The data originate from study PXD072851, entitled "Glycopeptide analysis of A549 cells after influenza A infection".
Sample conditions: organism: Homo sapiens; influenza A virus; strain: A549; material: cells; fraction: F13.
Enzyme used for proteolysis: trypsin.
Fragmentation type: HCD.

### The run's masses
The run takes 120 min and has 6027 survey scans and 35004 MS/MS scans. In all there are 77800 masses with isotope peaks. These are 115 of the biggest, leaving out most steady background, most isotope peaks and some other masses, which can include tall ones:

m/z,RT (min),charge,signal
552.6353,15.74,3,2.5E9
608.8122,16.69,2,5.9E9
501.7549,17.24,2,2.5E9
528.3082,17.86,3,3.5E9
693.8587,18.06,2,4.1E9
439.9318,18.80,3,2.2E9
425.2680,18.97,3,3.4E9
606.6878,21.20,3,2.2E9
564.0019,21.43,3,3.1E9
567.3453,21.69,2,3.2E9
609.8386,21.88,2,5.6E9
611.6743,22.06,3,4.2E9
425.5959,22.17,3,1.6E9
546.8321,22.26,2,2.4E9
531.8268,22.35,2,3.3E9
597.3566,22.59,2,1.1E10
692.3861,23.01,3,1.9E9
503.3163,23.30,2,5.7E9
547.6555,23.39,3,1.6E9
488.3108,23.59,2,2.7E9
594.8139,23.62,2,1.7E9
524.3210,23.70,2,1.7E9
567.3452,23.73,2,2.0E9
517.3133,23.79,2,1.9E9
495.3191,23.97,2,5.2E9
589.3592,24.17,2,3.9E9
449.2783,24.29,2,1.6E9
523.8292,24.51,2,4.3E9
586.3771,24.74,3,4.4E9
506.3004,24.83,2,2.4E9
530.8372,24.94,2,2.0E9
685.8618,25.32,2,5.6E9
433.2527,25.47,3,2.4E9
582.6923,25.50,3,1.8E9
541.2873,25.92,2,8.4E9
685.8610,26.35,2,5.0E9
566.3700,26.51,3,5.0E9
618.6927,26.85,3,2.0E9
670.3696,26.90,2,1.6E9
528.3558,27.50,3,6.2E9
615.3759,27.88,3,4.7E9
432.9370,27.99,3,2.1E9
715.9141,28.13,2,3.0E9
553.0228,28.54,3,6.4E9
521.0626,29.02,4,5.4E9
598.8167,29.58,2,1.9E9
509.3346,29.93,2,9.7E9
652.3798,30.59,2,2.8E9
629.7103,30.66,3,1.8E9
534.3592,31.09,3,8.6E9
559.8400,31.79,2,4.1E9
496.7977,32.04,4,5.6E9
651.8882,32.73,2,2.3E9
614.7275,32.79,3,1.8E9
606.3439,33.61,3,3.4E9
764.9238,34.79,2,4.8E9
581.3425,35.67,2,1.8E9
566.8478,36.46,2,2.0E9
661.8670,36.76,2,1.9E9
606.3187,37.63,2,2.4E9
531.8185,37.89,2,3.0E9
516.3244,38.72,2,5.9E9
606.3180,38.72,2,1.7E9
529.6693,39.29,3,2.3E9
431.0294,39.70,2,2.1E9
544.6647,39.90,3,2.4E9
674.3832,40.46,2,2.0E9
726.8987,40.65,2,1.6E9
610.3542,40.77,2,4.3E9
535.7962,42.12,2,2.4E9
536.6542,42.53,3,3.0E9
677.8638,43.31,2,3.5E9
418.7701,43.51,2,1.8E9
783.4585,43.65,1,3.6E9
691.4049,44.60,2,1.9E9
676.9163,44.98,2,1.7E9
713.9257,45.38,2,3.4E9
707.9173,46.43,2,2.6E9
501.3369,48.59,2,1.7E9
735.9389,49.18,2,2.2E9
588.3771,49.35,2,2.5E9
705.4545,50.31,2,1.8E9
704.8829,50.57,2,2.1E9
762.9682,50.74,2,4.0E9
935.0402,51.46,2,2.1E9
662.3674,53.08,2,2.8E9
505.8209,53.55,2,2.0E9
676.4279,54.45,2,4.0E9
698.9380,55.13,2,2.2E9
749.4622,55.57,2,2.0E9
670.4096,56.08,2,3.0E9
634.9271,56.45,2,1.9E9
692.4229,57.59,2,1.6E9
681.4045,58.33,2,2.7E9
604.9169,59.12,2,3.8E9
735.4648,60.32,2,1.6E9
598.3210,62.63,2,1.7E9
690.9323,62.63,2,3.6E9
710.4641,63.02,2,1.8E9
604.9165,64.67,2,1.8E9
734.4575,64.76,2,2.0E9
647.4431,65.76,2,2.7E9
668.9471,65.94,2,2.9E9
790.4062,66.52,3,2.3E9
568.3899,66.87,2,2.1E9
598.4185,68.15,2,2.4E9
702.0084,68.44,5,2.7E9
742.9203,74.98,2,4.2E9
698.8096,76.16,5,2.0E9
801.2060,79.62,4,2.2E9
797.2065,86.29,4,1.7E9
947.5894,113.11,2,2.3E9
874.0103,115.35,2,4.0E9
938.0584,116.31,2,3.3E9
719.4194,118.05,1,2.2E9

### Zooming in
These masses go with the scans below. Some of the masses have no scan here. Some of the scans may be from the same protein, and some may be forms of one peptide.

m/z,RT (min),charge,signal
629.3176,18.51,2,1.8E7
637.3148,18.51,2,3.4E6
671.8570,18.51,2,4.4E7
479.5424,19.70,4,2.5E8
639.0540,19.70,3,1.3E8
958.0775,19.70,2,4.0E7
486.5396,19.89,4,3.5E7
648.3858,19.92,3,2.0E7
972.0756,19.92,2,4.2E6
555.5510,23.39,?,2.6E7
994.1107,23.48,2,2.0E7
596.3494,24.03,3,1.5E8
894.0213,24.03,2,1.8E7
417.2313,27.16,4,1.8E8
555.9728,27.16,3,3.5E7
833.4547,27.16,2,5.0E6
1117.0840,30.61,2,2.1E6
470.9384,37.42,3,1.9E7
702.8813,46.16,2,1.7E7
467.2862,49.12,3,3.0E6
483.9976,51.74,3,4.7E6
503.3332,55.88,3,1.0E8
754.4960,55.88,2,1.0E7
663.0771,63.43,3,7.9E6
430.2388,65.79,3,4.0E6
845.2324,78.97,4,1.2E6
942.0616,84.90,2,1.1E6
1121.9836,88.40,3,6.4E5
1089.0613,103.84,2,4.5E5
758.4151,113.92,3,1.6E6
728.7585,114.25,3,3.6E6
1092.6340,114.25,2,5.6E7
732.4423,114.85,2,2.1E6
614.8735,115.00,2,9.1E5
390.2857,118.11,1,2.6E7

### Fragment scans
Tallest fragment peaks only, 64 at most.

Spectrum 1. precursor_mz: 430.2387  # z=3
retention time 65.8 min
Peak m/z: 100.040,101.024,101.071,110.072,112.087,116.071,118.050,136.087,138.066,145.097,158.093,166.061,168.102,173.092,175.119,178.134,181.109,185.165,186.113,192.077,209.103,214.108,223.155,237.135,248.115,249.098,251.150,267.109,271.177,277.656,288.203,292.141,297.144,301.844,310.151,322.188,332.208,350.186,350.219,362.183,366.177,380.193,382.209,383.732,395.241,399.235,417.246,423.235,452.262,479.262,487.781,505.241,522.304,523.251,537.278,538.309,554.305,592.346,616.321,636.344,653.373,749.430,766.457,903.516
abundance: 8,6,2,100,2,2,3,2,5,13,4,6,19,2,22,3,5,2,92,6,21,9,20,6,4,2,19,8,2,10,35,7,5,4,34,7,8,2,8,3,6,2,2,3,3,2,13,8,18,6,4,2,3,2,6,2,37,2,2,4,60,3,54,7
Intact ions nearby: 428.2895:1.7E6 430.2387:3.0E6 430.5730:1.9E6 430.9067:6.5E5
ID: unidentified

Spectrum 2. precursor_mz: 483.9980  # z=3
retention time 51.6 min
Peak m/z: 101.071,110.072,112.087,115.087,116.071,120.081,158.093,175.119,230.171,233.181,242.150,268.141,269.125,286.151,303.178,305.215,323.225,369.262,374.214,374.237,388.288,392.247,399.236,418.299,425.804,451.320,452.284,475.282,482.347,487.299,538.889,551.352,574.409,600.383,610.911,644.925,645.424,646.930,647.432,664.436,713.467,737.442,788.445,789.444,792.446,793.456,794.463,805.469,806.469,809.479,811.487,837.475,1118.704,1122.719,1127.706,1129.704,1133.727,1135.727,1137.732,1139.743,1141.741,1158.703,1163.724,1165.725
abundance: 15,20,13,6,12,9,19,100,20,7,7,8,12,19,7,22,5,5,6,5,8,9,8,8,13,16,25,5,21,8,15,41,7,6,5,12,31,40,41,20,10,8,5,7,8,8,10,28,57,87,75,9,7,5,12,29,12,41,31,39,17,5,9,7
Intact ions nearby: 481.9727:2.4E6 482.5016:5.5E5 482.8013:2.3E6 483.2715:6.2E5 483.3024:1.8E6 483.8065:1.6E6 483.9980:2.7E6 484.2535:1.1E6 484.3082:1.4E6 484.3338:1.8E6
ID: [+304.2071]-K[+304.2071]LLLAQR
Probability correct: 99%
Peak identities:
- y1, 175.119
- intact tag, 305.215
- b3^2, 482.347
- y2-NH3, 286.151
- y1-NH3, 158.093
- b4^2, 538.889
- imm. Q, 101.071
- imm. R-NH3, 112.087
- b2^2, 425.804
- y6, 713.467
- y4, 487.299
- b5^2, 574.409
- y2, 303.178
- y3, 374.214
- y5, 600.383
- b1^2, 369.262

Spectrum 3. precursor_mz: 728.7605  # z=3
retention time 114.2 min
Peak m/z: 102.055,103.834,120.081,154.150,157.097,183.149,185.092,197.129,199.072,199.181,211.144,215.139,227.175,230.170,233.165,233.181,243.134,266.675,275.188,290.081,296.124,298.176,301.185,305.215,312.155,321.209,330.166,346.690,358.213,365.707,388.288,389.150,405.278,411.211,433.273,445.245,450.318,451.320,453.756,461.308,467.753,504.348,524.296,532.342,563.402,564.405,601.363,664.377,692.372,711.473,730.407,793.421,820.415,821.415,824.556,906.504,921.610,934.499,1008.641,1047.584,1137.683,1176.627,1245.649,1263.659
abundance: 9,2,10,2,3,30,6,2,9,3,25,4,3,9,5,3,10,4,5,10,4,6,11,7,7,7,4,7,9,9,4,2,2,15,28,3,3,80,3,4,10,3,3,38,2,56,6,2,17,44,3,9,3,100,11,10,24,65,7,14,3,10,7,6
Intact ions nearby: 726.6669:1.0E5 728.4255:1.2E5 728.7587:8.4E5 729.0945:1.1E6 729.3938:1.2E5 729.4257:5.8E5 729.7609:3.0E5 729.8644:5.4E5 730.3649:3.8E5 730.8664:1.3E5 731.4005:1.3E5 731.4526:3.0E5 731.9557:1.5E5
ID: [+304.2071]-QVC[+57.0215]EIIESPLFLK[+304.2071]
Probability correct: 99%
Peak identities:
- b4, 821.415
- y1, 451.320
- b5, 934.499
- y2, 564.405
- y3, 711.473
- b2, 532.342
- internal PL-CO, 183.149
- b1, 433.273
- internal PL, 211.144
- y5, 921.610
- b3, 692.372
- b6, 1047.584
- y4, 824.556
- internal C[+57.0215]E, 290.081
- internal EI, 243.134
- b7, 1176.627
- imm. F, 120.081
- a5, 906.504
- internal PLF, 358.213
- imm. E, 102.055
- a4, 793.421
- intact tag, 305.215
- b8-H2O, 1245.649
- y6, 1008.641
- internal IES-H2O, 312.155
- internal SPL, 298.176
- b8, 1263.659
- internal SP, 185.092
- y5^2, 461.308
- internal EI-CO, 215.139
- internal IES, 330.166
- internal II-CO, 199.181
- internal II, 227.175
- internal SP-CO, 157.097
- y7, 1137.683
- a2, 504.348
- internal SPLF, 445.245
- internal VC[+57.0215]E, 389.150
- a1, 405.278
- a3, 664.377

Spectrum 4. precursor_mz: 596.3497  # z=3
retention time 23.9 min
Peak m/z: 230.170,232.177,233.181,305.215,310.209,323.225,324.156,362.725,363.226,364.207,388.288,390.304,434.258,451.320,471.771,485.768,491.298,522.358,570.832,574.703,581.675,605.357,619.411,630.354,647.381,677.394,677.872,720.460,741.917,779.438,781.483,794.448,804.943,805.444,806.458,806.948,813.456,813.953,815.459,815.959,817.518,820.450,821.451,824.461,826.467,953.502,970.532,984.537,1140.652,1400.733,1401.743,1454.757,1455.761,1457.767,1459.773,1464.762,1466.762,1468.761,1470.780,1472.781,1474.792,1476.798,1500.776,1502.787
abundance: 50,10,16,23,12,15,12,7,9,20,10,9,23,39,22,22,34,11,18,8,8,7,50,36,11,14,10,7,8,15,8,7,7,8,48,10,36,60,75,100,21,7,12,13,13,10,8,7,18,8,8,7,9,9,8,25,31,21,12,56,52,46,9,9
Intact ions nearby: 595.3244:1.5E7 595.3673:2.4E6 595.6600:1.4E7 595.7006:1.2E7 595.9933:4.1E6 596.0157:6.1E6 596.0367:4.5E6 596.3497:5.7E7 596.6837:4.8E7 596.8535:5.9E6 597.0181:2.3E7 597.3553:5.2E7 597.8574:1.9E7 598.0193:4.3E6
ID: [+304.2071]-EGRPPEPTPAK[+304.2071]
Probability correct: 99%
Peak identities:
- y3, 619.411
- y1, 451.320
- b3-NH3, 630.354
- intact tag, 305.215
- b1, 434.258
- b6^2, 485.768
- y5, 817.518
- b4-NH3^2, 364.207
- y8^2, 570.832
- y8, 1140.652
- y10^2, 677.394
- b5-NH3, 824.461
- y3^2, 310.209
- internal PPE, 324.156
- y2, 522.358
- b3, 647.381
- b6-NH3, 953.502
- b6, 970.532
- y4, 720.460

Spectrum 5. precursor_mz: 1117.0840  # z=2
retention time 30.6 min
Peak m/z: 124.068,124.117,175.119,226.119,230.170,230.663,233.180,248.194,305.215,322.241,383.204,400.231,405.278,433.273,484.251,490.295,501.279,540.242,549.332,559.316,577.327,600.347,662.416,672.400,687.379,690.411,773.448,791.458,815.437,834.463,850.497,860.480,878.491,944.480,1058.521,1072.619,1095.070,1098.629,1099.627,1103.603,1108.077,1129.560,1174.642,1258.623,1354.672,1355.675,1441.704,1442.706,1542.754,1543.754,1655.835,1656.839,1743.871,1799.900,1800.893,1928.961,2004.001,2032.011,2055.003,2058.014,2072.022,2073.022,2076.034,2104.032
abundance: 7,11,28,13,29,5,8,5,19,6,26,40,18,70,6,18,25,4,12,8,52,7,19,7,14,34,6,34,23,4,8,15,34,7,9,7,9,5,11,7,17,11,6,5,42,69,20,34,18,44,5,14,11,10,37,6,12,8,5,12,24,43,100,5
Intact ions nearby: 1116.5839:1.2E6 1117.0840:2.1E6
ID: [+304.2071]-QGSITSPQANEQSVTPQR at M+1
Probability correct: 99%
Peak identities:
- b1, 433.273
- y12 iso1, 1355.675
- b3, 577.327
- y14 iso1, 1543.754
- y12, 1354.672
- y3, 400.231
- y17 iso1, 1800.893
- b5, 791.458
- y13 iso1, 1442.706
- b4, 690.411
- b6, 878.491
- y1, 175.119
- y3-NH3, 383.204
- y4, 501.279
- y7, 815.437
- y13, 1441.704
- a4, 662.416
- intact tag, 305.215
- b2, 490.295
- y14, 1542.754
- a1, 405.278
- precursor-NH3^2, 1108.077
- b6-H2O, 860.480
- y6, 687.379
- y15 iso1, 1656.839
- internal PQ, 226.119
- a3, 549.332
- y10, 1129.560
- y17, 1799.900
- y9, 1058.521
- a6, 850.497
- b3-H2O, 559.316
- b4-H2O, 672.400
- b8, 1103.603
- y8, 944.480
- y5, 600.347
- b9, 1174.642
- b5-H2O, 773.448
- y4-NH3, 484.251
- y15, 1655.835
- internal PQANE, 540.242

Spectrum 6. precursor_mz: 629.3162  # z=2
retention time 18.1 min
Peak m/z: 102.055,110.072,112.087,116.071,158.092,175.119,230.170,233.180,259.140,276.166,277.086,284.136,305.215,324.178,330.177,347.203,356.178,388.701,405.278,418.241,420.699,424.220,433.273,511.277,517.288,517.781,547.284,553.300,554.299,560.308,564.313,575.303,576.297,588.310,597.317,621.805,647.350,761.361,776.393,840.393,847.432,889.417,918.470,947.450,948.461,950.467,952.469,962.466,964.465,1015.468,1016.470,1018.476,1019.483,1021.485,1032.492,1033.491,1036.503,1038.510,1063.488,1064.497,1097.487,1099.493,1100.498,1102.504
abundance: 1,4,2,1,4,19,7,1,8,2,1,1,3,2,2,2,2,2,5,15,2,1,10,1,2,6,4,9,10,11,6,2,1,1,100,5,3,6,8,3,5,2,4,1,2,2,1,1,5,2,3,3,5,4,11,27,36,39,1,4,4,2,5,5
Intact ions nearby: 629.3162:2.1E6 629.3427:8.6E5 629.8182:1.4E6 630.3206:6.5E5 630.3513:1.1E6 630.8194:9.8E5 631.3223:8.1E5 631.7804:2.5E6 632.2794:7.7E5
ID: [+304.2071]-QMM[+15.9949]EAATR
Probability correct: 95%
Peak identities:
- precursor-CH4SO^2, 597.317
- y1, 175.119
- y4, 418.241
- b1, 433.273
- b4-CH4SO, 776.393
- y2-NH3, 259.140
- y7-CH4SO, 761.361
- b2, 564.313
- a1, 405.278
- b5-CH4SO, 847.432
- y1-NH3, 158.092
- y5, 547.284
- b6-CH4SO, 918.470
- b3-CH4SO, 647.350
- b4, 840.393
- intact tag, 305.215
- imm. R-NH3, 112.087
- y3-NH3, 330.177
- y2, 276.166
- y3, 347.203
- imm. E, 102.055

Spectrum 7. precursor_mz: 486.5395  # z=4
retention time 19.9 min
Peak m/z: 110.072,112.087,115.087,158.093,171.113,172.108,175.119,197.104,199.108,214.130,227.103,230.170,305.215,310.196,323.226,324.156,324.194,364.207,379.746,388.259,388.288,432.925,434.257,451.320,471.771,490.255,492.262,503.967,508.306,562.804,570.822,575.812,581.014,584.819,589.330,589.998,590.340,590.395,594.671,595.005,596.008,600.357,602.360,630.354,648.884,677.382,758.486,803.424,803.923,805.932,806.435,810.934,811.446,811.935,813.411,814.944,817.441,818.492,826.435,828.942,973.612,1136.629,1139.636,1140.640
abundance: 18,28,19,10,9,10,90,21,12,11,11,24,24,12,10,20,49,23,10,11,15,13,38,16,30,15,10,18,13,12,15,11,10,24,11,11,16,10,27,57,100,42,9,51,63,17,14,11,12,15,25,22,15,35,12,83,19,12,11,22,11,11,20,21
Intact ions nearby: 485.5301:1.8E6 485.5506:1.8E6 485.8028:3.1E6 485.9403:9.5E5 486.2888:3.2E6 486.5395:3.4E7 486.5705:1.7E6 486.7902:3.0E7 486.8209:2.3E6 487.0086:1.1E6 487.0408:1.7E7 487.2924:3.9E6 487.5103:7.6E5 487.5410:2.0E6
Against scan 4, the neutral mass is about 156.10 Da heavier. Recurring here: scan 4's b1. Shifted by that mass, divided by the ion's charge: scan 4's y3^2 to 388.259 (y4^2 here), y5 to 973.612 (y6 here), y8^2 to 648.884 (y9^2 here).
ID: [+304.2071]-EGRPPEPTPAK[+304.2071]R
Probability correct: 99%
Peak identities:
- y1, 175.119
- y9^2, 648.884
- b3-NH3, 630.354
- b3^2, 324.194
- y8^2, 600.357
- b1, 434.257
- imm. R-NH3, 112.087
- intact tag, 305.215
- b8^2, 584.819
- b4-NH3^2, 364.207
- internal PPE, 324.156
- y11^3, 503.967
- b11^3, 590.340
- y4-NH3, 758.486
- y9^3, 432.925
- y4^2, 388.259
- b8-H2O^2, 575.812
- y6, 973.612
- y1-NH3, 158.093
- y4-NH3^2, 379.746
- y2-NH3, 590.395

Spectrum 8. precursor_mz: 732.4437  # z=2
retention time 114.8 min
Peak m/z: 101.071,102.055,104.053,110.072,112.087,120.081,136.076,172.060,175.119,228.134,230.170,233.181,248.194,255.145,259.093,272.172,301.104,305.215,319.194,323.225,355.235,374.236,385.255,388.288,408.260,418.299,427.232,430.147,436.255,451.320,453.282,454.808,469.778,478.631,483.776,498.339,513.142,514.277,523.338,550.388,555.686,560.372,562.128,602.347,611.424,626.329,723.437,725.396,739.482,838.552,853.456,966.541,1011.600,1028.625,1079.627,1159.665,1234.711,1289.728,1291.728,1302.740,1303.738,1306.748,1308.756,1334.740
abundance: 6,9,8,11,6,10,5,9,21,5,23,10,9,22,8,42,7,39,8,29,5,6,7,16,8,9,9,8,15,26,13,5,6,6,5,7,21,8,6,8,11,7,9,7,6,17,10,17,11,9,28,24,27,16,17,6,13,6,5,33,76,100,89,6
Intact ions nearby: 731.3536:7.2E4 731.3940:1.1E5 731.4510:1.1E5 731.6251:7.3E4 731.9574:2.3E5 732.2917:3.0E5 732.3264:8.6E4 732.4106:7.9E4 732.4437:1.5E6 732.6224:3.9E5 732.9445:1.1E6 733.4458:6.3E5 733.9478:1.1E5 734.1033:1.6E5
ID: [+304.2071]-MW[+3.9949]VQLLIPR
Probability correct: 90%
Peak identities:
- y2, 272.172
- intact tag, 305.215
- b4, 853.456
- y8-NH3, 1011.600
- b5, 966.541
- y2-NH3, 255.145
- y1, 175.119
- b3, 725.396
- b2, 626.329
- b6, 1079.627
- y8, 1028.625
- b1, 436.255
- y6, 739.482
- precursor-H2O^2, 723.437
- y7, 838.552
- imm. M, 104.053
- a1, 408.260
- y4, 498.339
- y3, 385.255
- imm. Q, 101.071
- y5, 611.424
- imm. R-NH3, 112.087
- internal QLL, 355.235

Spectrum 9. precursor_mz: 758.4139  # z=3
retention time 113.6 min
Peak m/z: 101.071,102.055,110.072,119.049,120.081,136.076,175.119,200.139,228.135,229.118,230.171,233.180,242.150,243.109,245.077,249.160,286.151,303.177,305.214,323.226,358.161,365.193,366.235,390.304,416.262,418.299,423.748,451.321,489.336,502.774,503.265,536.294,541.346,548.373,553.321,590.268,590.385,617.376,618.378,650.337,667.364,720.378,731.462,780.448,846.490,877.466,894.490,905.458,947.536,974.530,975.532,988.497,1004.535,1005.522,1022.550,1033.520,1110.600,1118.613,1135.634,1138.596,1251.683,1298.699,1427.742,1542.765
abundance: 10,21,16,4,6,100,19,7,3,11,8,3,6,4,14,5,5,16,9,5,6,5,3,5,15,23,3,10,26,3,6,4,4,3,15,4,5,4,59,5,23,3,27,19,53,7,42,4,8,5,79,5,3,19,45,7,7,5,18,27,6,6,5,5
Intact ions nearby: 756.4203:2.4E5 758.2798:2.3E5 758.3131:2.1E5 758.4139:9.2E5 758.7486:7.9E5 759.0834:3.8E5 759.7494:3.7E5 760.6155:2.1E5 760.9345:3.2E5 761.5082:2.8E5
ID: [+304.2071]-LAELDEYLQNLNHIQR
Probability correct: 99%
Peak identities:
- imm. Y, 136.076
- b6, 975.532
- b3, 618.378
- b5, 846.490
- y8, 1022.550
- y7, 894.490
- b7, 1138.596
- b4, 731.462
- b2, 489.336
- b1, 418.299
- y5, 667.364
- imm. E, 102.055
- y1, 175.119
- y8-NH3, 1005.522
- y6, 780.448
- y9, 1135.634
- imm. H, 110.072
- y2, 303.177
- y3, 416.262
- y4, 553.321
- internal DE, 245.077
- internal LD, 229.118
- imm. Q, 101.071
- intact tag, 305.214
- a6, 947.536
- y7-NH3, 877.466
- internal NL-CO, 200.139
- a7, 1110.600
- internal ELD, 358.161
- y10, 1298.699
- b8, 1251.683
- y8-NH3^2, 503.265
- internal LQ, 242.150
- y9-NH3, 1118.613
- a3, 590.385
- y12, 1542.765
- a1, 390.304
- y5-NH3, 650.337
- y11, 1427.742
- internal LNH, 365.193
- y2-NH3, 286.151
- internal QN, 243.109
- y4-NH3, 536.294
- internal NL, 228.135

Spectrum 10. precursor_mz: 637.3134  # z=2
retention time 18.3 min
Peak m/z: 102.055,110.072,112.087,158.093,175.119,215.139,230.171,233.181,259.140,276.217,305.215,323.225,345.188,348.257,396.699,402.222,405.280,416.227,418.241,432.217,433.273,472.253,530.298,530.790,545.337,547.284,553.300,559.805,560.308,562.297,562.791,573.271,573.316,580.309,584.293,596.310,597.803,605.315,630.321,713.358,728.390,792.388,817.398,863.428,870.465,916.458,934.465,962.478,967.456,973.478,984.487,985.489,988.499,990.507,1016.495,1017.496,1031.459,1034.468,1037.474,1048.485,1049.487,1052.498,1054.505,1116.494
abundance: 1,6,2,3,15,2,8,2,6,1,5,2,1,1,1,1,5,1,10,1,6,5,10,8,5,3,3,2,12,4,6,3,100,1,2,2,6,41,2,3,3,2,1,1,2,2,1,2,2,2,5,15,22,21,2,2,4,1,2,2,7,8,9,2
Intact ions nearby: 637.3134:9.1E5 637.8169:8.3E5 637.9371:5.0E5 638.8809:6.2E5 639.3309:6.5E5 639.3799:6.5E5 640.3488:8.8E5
Relative to scan 6, the neutral mass is about 15.99 Da heavier. Recurring here: scan 6's b1, y1, y4 and y5. Shifted by that mass: that scan's b2 to 580.309.
ID: [+304.2071]-QM[+15.9949]M[+15.9949]EAATR
Probability correct: 90%
Peak identities:
- precursor-CH4SO^2, 605.315
- y1, 175.119
- y4, 418.241
- y2-NH3, 259.140
- b1, 433.273
- a1, 405.280
- intact tag, 305.215
- b2-H2O, 562.297
- y5, 547.284
- y1-NH3, 158.093
- b4-CH4SO, 792.388
- y6-CH4SO, 630.321
- imm. R-NH3, 112.087
- imm. E, 102.055
- b5-CH4SO, 863.428
- b2, 580.309
- b6-CH4SO, 934.465

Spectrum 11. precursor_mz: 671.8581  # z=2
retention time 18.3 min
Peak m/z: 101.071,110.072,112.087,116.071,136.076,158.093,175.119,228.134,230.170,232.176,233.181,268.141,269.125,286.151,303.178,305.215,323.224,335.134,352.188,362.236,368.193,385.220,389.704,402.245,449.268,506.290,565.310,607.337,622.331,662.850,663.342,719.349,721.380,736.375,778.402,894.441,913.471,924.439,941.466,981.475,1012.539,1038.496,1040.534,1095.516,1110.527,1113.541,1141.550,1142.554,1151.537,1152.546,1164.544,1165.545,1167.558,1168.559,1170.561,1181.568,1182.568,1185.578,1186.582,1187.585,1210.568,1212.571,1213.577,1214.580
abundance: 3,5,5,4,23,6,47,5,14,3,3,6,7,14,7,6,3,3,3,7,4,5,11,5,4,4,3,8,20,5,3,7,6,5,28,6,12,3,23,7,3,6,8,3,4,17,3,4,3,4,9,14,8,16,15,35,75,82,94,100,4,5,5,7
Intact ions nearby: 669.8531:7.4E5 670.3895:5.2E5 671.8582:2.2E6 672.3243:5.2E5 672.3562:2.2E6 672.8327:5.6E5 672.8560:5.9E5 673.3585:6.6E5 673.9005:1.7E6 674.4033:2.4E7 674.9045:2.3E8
ID: [+304.2071]-GSGTNGYVQR
Probability correct: 99%
Peak identities:
- y1, 175.119
- b6, 778.402
- imm. Y, 136.076
- b7, 941.466
- y5, 622.331
- y2-NH3, 286.151
- a7, 913.471
- b4, 607.337
- b8, 1040.534
- y2, 303.178
- y9, 981.475
- b1, 362.236
- y6-NH3, 719.349
- y8, 894.441
- b5, 721.380
- y1-NH3, 158.093
- intact tag, 305.215
- imm. R-NH3, 112.087
- y6, 736.375
- y3-NH3, 385.220
- precursor-H2O^2, 662.850
- y3, 402.245
- b3, 506.290
- b2, 449.268
- imm. Q, 101.071
- precursor-NH3^2, 663.342
- y4, 565.310
- b7-NH3, 924.439
- internal NGY, 335.134
- a8, 1012.539

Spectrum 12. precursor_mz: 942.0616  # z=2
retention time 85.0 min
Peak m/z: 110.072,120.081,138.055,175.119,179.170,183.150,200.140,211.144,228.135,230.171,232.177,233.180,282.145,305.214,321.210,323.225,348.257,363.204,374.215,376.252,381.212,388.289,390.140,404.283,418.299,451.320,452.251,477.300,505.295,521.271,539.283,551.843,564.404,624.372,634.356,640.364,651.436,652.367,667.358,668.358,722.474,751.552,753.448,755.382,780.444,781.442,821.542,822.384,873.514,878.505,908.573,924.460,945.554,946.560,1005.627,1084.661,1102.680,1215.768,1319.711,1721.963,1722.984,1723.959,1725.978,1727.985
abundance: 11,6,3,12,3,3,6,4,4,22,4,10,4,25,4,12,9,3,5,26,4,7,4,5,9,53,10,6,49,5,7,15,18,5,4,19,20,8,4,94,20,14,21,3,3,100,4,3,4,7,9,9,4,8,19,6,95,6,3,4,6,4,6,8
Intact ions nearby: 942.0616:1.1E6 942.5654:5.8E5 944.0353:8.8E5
ID: [+304.2071]-AEYLPPSVASIK[+304.2071]
Probability correct: 99%
Peak identities:
- b4, 781.442
- y8, 1102.680
- b3, 668.358
- y1, 451.320
- b2, 505.295
- b1, 376.252
- intact tag, 305.214
- a4, 753.448
- y3, 651.436
- y4, 722.474
- a3, 640.364
- y7, 1005.627
- y2, 564.404
- y8^2, 551.843
- internal PPSVA, 452.251
- a1, 348.257
- y6, 908.573
- internal PPSVAS, 539.283
- y9, 1215.768
- y8-H2O, 1084.661
- a2, 477.300
- y5, 821.542
- internal PPS, 282.145
- internal LP, 211.144
- internal PPSV, 381.212
- b10, 1319.711
- internal LP-CO, 183.150

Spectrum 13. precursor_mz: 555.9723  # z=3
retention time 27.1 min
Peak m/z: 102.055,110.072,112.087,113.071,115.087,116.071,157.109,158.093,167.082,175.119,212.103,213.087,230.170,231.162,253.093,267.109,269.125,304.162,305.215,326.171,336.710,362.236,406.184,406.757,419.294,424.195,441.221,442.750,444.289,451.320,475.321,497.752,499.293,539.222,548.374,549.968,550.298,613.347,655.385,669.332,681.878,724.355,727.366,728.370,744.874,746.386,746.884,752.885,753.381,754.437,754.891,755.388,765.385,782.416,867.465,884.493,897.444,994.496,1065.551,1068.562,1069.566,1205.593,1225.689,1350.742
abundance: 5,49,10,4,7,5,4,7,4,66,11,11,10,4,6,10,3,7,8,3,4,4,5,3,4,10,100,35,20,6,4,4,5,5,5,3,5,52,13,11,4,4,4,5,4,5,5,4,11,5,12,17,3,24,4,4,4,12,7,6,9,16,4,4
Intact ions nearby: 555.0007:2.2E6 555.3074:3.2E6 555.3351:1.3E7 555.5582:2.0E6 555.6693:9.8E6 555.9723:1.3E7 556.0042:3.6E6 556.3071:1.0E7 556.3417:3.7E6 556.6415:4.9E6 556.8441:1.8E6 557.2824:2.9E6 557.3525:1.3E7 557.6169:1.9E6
ID: [+304.2071]-RPNPDILDHER
Probability correct: 99%
Peak identities:
- y3, 441.221
- y1, 175.119
- b8^2, 613.347
- imm. H, 110.072
- b5^2, 442.750
- y6, 782.416
- y10, 1205.593
- b3-NH3, 655.385
- y8, 994.496
- internal PD, 213.087
- y5, 669.332
- internal PN, 212.103
- y3-NH3, 424.195
- imm. R-NH3, 112.087
- internal HE, 267.109
- intact tag, 305.215
- y2, 304.162
- y1-NH3, 158.093
- internal DH, 253.093
- precursor-NH3^3, 550.298
- b6^2, 499.293
- imm. E, 102.055
- y4-NH3, 539.222
- y7, 897.444
- b5, 884.493
- b1^2, 231.162
- b8, 1225.689
- b3^2, 336.710
- y8^2, 497.752
- b5-NH3, 867.465
- y1-H2O, 157.109
- b9^2, 681.878
- y6-NH3, 765.385
- internal PDI, 326.171
- precursor-H2O^3, 549.968

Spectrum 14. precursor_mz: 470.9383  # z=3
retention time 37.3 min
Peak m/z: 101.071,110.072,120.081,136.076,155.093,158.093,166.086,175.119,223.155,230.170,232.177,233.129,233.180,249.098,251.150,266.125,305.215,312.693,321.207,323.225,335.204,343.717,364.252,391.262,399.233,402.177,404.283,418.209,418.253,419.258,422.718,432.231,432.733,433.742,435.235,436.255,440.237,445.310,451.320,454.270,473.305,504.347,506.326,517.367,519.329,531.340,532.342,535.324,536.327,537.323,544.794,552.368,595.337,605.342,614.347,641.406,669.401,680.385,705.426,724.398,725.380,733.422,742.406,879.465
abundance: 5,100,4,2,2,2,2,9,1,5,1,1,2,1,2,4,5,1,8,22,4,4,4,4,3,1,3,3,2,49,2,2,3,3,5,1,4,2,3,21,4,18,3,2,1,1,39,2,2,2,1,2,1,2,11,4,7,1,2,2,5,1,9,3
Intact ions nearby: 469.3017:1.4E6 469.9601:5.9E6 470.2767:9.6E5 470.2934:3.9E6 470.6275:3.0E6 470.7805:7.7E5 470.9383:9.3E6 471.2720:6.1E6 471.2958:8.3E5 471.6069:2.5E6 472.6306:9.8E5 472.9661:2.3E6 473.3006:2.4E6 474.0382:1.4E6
ID: no confident match

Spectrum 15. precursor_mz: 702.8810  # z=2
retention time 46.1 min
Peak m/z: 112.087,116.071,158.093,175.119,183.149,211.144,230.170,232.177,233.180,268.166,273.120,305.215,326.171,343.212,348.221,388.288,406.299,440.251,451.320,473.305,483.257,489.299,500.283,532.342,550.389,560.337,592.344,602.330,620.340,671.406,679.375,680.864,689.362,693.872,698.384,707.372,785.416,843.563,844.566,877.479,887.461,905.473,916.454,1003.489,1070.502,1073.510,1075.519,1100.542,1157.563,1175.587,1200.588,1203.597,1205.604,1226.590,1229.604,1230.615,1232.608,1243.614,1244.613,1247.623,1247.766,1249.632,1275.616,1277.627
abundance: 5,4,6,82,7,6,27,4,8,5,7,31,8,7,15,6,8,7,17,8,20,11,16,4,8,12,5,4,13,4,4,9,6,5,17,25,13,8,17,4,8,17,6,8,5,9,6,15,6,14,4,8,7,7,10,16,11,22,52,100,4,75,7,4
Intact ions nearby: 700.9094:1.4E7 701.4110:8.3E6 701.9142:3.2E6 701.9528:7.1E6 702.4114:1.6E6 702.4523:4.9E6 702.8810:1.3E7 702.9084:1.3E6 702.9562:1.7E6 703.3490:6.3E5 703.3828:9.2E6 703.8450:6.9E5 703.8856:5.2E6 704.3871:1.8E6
ID: [+304.2071]-PSMSPTPLDR
Probability correct: 99%
Peak identities:
- y1, 175.119
- intact tag, 305.215
- b4, 707.372
- y4-NH3, 483.257
- y6, 698.384
- b6, 905.473
- y4, 500.283
- b3, 620.340
- y7, 785.416
- b2, 489.299
- internal PLD, 326.171
- y9, 1003.489
- b6-H2O, 887.461
- y2-NH3, 273.120
- y1-NH3, 158.093
- y8, 916.454
- b4-H2O, 689.362
- imm. R-NH3, 112.087
- precursor-H2O^2, 693.872
- a3, 592.344
- a6, 877.479
- b3-H2O, 602.330
- a4, 679.375

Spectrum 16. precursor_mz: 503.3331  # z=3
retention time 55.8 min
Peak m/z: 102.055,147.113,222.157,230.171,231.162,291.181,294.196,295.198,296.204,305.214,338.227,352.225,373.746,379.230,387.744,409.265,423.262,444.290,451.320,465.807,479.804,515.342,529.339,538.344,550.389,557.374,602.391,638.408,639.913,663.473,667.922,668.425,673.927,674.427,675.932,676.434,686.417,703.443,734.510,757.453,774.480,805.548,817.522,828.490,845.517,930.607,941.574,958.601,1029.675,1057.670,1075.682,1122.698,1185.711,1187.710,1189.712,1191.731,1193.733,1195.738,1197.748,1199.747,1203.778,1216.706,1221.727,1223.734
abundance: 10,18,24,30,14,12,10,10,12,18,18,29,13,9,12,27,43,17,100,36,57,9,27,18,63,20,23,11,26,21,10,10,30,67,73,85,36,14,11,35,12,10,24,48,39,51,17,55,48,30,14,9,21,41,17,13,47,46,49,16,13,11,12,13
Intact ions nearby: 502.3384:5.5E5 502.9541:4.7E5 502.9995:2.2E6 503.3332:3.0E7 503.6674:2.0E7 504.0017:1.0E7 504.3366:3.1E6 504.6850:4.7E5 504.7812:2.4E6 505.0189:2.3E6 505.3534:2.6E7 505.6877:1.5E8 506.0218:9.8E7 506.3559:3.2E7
ID: [+304.2071]-RLEAALVK[+304.2071]
Probability correct: 99%
Peak identities:
- y1, 451.320
- y2, 550.389
- b6^2, 479.804
- b6, 958.601
- a6, 930.607
- a7, 1029.675
- b5-NH3, 828.490
- b5^2, 423.262
- b5, 845.517
- b3-NH3, 686.417
- b4-NH3, 757.453
- b7, 1057.670
- b3^2, 352.225
- b7^2, 529.339
- a5, 817.522
- y3, 663.473
- b2-NH3, 557.374
- intact tag, 305.214
- b6-NH3, 941.574
- b3, 703.443
- b1^2, 231.162
- b4^2, 387.744
- b4, 774.480
- y4, 734.510
- imm. E, 102.055
- y5, 805.548
- b4-NH3^2, 379.230

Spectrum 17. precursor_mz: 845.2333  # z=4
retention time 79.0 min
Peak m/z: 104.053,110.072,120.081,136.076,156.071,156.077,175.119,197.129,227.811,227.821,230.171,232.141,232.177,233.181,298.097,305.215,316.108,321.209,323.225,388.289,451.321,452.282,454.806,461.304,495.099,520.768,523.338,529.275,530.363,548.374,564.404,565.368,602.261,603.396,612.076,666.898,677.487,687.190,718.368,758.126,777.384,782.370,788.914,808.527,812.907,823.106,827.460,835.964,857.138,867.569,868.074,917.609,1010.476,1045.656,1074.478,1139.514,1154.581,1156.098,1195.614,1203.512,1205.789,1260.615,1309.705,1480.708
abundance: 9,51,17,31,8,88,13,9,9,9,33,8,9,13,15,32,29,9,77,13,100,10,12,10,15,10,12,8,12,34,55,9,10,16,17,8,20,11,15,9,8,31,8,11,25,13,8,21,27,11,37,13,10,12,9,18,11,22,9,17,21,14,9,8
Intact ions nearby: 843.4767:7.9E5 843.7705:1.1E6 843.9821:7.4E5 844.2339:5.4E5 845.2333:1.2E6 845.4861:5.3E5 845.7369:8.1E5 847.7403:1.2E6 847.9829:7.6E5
ID: [+304.2071]-GM[+15.9949]SADYEEILDVPK[+304.2071]PQK[+304.2071]PK[+304.2071]
Probability correct: 90%
Peak identities:
- y1, 451.321
- y7^2, 868.074
- y2, 548.374
- intact tag, 305.215
- imm. Y, 136.076
- b5, 782.370
- y5, 1205.789
- b8-CH4SO, 1139.514
- y8^3, 612.076
- b8, 1203.512
- y5^2, 603.396
- b5-CH4SO, 718.368
- y8^2, 917.609
- y2-H2O, 530.363
- b7-CH4SO, 1010.476
- imm. M, 104.053
- b7, 1074.478
- b11-CH4SO, 1480.708

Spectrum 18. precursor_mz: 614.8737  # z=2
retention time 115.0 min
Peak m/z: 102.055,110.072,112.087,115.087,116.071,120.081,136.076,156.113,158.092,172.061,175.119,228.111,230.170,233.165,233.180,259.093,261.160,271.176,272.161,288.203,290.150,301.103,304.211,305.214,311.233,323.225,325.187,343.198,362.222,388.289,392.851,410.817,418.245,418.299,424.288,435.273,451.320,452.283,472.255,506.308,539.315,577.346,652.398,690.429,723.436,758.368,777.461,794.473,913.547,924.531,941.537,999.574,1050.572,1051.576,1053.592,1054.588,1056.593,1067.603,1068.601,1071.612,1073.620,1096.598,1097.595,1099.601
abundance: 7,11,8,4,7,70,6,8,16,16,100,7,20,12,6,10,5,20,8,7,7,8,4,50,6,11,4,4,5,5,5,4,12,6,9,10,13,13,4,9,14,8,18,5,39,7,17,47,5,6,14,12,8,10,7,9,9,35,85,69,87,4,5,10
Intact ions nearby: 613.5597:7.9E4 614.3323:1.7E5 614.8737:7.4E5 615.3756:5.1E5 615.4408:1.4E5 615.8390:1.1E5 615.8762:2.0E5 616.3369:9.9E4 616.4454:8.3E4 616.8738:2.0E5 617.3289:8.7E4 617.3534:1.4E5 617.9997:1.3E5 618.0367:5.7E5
ID: [+304.2071]-FSLAAFLR
Probability correct: 99%
Peak identities:
- y1, 175.119
- imm. F, 120.081
- intact tag, 305.214
- b5, 794.473
- b4, 723.436
- y2-NH3, 271.176
- b3, 652.398
- y7, 777.461
- y1-NH3, 158.092
- b6, 941.537
- b2, 539.315
- b1, 452.283
- y3-NH3, 418.245
- y3, 435.273
- y4, 506.308
- a1, 424.288
- internal SLA, 272.161
- imm. R-NH3, 112.087
- y5, 577.346
- y2, 288.203
- internal AAF, 290.150
- a6, 913.547
- y6, 690.429
- internal SLAA, 343.198

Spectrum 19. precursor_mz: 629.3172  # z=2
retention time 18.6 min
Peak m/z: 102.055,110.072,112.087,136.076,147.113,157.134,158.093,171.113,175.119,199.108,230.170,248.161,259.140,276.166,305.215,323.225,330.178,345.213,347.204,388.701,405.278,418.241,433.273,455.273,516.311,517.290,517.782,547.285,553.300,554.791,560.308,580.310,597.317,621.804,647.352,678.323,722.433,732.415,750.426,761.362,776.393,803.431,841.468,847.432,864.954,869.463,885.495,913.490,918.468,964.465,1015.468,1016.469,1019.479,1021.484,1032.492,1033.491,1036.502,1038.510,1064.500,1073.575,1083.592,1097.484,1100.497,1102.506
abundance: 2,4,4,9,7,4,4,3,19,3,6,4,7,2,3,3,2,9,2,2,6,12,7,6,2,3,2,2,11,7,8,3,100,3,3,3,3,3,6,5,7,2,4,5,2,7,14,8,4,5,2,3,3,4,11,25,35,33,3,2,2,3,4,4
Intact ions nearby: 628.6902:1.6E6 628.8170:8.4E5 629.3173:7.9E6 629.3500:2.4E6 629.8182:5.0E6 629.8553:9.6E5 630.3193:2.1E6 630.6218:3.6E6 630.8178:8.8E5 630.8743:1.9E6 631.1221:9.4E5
The same precursor as scan 6. A modification may sit on another residue here, which would move the fragments between the two sites. The peaks in common include scan 6's b1, y1, y2, y3, y4 and y5.
ID: [+304.2071]-QM[+15.9949]MEAATR
Probability correct: 99%
Peak identities:
- precursor-CH4SO^2, 597.317
- y1, 175.119
- y4, 418.241
- y2-NH3, 259.140
- b1, 433.273
- b4-CH4SO, 776.393
- a1, 405.278
- y7-CH4SO, 761.362
- b5-CH4SO, 847.432
- b6-H2O, 964.465
- b6-CH4SO, 918.468
- y1-NH3, 158.093
- imm. R-NH3, 112.087
- intact tag, 305.215
- y6, 678.323
- b2, 580.310
- b3-CH4SO, 647.352
- b2-CH4SO, 516.311
- y3-NH3, 330.178
- y2, 276.166
- y5, 547.285
- imm. E, 102.055
- y3, 347.204

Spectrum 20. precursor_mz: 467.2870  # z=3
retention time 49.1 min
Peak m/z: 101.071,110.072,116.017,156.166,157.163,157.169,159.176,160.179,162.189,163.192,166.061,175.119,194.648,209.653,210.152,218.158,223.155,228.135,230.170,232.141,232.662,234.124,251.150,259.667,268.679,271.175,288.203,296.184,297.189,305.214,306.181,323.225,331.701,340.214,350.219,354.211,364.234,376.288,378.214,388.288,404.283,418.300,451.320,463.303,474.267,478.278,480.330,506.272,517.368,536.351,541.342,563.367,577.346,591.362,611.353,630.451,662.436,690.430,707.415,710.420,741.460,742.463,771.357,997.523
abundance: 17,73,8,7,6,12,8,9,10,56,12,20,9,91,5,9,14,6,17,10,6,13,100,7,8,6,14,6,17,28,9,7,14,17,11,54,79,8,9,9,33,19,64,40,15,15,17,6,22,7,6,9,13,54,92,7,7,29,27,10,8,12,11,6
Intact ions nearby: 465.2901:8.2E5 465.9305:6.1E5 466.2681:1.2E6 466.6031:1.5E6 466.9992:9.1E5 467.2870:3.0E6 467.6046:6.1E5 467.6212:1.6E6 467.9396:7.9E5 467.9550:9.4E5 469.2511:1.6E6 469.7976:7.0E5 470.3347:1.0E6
ID: LHIVQVVC[+57.0215]K[+304.2071]
Probability correct: 99%
Peak identities:
- b2, 251.150
- y2, 611.353
- b3, 364.234
- imm. H, 110.072
- y1, 451.320
- b5, 591.362
- b4, 463.303
- b6, 690.430
- intact tag, 305.214
- imm. Q, 101.071
- internal HIVQ, 478.278
- a2, 223.155
- internal HIV, 350.219
- y3, 710.420
- y2^2, 306.181
- a5, 563.367
- a6, 662.436
- internal VQ, 228.135
- b5^2, 296.184

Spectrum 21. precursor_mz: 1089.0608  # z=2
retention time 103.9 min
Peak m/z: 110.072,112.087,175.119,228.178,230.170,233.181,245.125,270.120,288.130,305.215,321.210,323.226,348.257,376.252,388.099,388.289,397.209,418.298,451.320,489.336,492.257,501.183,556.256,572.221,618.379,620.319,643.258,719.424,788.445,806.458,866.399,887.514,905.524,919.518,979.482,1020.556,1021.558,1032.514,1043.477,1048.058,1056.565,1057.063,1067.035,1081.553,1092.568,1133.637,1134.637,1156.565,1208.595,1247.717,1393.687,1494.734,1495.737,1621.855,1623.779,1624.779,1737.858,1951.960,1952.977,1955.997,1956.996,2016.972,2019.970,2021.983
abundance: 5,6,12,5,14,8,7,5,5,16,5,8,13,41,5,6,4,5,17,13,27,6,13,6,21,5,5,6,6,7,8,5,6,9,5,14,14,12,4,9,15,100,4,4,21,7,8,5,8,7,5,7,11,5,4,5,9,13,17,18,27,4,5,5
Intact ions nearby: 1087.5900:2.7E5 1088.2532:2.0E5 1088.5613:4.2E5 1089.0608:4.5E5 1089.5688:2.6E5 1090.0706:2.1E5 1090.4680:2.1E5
ID: [+304.2071]-ALETSVDLITTGDFM[+15.9949]SR at M+1
Probability correct: 99%
Peak identities:
- precursor-CH4SO^2 iso1, 1057.063
- b1, 376.252
- y4-CH4SO, 492.257
- y10-CH4SO, 1092.568
- b3, 618.379
- intact tag, 305.215
- precursor-CH4SO^2, 1056.565
- b7 iso1, 1021.558
- b7, 1020.556
- a1, 348.257
- y4, 556.256
- b2, 489.336
- y1, 175.119
- y14-CH4SO iso1, 1495.737
- b8 iso1, 1134.637
- y8-CH4SO, 866.399
- y14-CH4SO, 1494.734
- b5, 806.458
- b8, 1133.637
- y2-NH3, 245.125
- b4, 719.424
- imm. R-NH3, 112.087
- b6, 905.524
- b5-H2O, 788.445
- y10, 1156.565
- b6-H2O, 887.514
- y13-CH4SO, 1393.687
- y9-CH4SO, 979.482
- y15-CH4SO iso1, 1624.779
- y15-CH4SO, 1623.779
- y9, 1043.477

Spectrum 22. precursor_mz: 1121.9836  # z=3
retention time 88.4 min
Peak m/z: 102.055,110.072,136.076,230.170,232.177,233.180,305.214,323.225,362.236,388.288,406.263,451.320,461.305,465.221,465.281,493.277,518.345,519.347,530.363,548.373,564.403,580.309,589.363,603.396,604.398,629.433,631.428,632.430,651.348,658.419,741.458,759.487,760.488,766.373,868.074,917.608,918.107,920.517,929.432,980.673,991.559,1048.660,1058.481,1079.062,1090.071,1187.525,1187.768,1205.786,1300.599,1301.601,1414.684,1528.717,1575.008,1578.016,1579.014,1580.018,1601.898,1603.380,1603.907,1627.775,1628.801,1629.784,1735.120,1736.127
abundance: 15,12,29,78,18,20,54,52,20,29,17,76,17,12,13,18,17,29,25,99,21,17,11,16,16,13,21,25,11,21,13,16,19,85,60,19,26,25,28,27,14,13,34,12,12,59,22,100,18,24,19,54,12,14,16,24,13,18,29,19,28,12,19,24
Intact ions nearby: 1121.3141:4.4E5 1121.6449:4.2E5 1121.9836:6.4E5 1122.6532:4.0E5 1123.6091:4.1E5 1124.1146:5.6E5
ID: [+304.2071]-GMSADYEEILDVPK[+304.2071]PQK[+304.2071]PK[+304.2071] at M+2
Probability correct: 99%
Peak identities:
- y5, 1205.786
- y2, 548.373
- b5, 766.373
- y1, 451.320
- y7^2, 868.074
- b8, 1187.525
- intact tag, 305.214
- b11, 1528.717
- b7, 1058.481
- imm. Y, 136.076
- b6, 929.432
- y3, 980.673
- y8^2 iso1, 918.107
- y2-H2O, 530.363
- b9 iso1, 1301.601
- internal K[+304.2071]PQ, 658.419
- b1, 362.236
- y8^2, 917.608
- b12, 1627.775
- b2, 493.277
- b9, 1300.599
- b3, 580.309
- y5^2, 603.396
- imm. E, 102.055
- internal VPK[+304.2071], 629.433
- a2, 465.281
- b4, 651.348

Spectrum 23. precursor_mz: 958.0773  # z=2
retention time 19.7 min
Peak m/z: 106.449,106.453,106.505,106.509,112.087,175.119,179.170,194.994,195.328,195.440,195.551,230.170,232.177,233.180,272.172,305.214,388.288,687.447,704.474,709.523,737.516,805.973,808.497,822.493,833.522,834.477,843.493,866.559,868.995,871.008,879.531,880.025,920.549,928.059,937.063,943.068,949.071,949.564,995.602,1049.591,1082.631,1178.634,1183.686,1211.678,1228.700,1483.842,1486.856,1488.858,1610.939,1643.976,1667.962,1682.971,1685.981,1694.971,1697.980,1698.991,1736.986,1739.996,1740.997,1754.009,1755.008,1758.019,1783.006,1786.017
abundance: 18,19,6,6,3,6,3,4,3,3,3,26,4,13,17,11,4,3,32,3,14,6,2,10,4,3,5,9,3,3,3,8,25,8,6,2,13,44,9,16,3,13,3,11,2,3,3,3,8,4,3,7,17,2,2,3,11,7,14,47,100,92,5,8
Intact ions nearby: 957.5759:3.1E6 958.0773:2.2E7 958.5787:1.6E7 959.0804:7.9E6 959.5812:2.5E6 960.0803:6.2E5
ID: [+304.2071]-K[+304.2071]EESEK[+304.2071]PR
Probability correct: 99%
Peak identities:
- precursor-NH3^2, 949.564
- y3, 704.474
- y5, 920.549
- y2, 272.172
- y6, 1049.591
- b1, 737.516
- precursor-H2O^2, 949.071
- y7, 1178.634
- intact tag, 305.214
- b5, 1211.678
- b6^2, 822.493
- b3, 995.602
- b2, 866.559
- y1, 175.119
- b6, 1643.976
- y4, 833.522
- a1, 709.523
- imm. R-NH3, 112.087
- y3-NH3, 687.447
- b4, 1082.631
- a5, 1183.686

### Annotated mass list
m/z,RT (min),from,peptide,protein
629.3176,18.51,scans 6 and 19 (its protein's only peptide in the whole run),[+304.2071]-QM[+15.9949]MEAATR,PRPF3 (rests on one peptide)
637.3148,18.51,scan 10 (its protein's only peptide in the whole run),[+304.2071]-QM[+15.9949]M[+15.9949]EAATR,PRPF3 (rests on one peptide)
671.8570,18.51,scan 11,[+304.2071]-GSGTNGYVQR,SRRM2
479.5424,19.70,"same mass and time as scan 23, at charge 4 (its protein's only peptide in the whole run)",[+304.2071]-K[+304.2071]EESEK[+304.2071]PR,CBX1 (rests on one peptide)
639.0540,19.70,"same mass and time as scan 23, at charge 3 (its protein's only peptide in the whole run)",[+304.2071]-K[+304.2071]EESEK[+304.2071]PR,CBX1 (rests on one peptide)
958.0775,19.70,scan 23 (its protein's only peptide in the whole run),[+304.2071]-K[+304.2071]EESEK[+304.2071]PR,CBX1 (rests on one peptide)
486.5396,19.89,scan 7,[+304.2071]-EGRPPEPTPAK[+304.2071]R,SRRM2
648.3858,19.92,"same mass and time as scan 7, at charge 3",[+304.2071]-EGRPPEPTPAK[+304.2071]R,SRRM2
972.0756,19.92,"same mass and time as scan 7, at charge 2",[+304.2071]-EGRPPEPTPAK[+304.2071]R,SRRM2
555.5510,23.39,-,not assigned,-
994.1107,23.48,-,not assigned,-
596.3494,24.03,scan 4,[+304.2071]-EGRPPEPTPAK[+304.2071],SRRM2
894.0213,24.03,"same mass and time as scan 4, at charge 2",[+304.2071]-EGRPPEPTPAK[+304.2071],SRRM2
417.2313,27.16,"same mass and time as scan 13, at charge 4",[+304.2071]-RPNPDILDHER,SRRM2
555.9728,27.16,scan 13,[+304.2071]-RPNPDILDHER,SRRM2
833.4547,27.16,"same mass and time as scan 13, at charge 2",[+304.2071]-RPNPDILDHER,SRRM2
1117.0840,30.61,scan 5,[+304.2071]-QGSITSPQANEQSVTPQR at M+1,SRRM2
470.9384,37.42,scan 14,not assigned,-
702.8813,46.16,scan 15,[+304.2071]-PSMSPTPLDR,SRRM2
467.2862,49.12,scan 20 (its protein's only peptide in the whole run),LHIVQVVC[+57.0215]K[+304.2071],CLIC1 (rests on one peptide)
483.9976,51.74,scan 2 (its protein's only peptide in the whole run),[+304.2071]-K[+304.2071]LLLAQR,AKAP17A (rests on one peptide)
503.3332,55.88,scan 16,[+304.2071]-RLEAALVK[+304.2071],SRRM2
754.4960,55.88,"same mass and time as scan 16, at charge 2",[+304.2071]-RLEAALVK[+304.2071],SRRM2
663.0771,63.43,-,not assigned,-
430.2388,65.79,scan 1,not assigned,-
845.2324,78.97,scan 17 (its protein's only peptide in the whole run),[+304.2071]-GM[+15.9949]SADYEEILDVPK[+304.2071]PQK[+304.2071]PK[+304.2071],ZCCHC9 (rests on one peptide)
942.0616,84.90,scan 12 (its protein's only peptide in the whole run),[+304.2071]-AEYLPPSVASIK[+304.2071],FAAP100 (rests on one peptide)
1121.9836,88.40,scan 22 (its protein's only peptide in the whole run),[+304.2071]-GMSADYEEILDVPK[+304.2071]PQK[+304.2071]PK[+304.2071] at M+2,ZCCHC9 (rests on one peptide)
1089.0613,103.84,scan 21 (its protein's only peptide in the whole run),[+304.2071]-ALETSVDLITTGDFM[+15.9949]SR at M+1,GTF2B (rests on one peptide)
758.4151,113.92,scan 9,[+304.2071]-LAELDEYLQNLNHIQR,DYNC2H1
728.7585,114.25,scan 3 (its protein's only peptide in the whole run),[+304.2071]-QVC[+57.0215]EIIESPLFLK[+304.2071],COPS6 (rests on one peptide)
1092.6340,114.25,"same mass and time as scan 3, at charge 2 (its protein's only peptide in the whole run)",[+304.2071]-QVC[+57.0215]EIIESPLFLK[+304.2071],COPS6 (rests on one peptide)
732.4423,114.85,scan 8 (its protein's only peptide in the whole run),[+304.2071]-MW[+3.9949]VQLLIPR,PSME3 (rests on one peptide)
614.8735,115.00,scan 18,[+304.2071]-FSLAAFLR,DYNC2H1
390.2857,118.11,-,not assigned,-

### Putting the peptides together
- Scans 4, 5, 7, 11, 13, 15 and 16: 7 peptides of Serine/arginine repetitive matrix protein 2 (SRRM2, Q9UQ35). These scans cover residues 12-21, 44-62, 852-869, 2120-2129 and 2592-2603 of its 2752 residues.
- Scans 9 and 18: 2 peptides of Cytoplasmic dynein 2 heavy chain 1 (DYNC2H1, Q8NCM8). These scans cover residues 1332-1347 and 3518-3525 of its 4307 residues.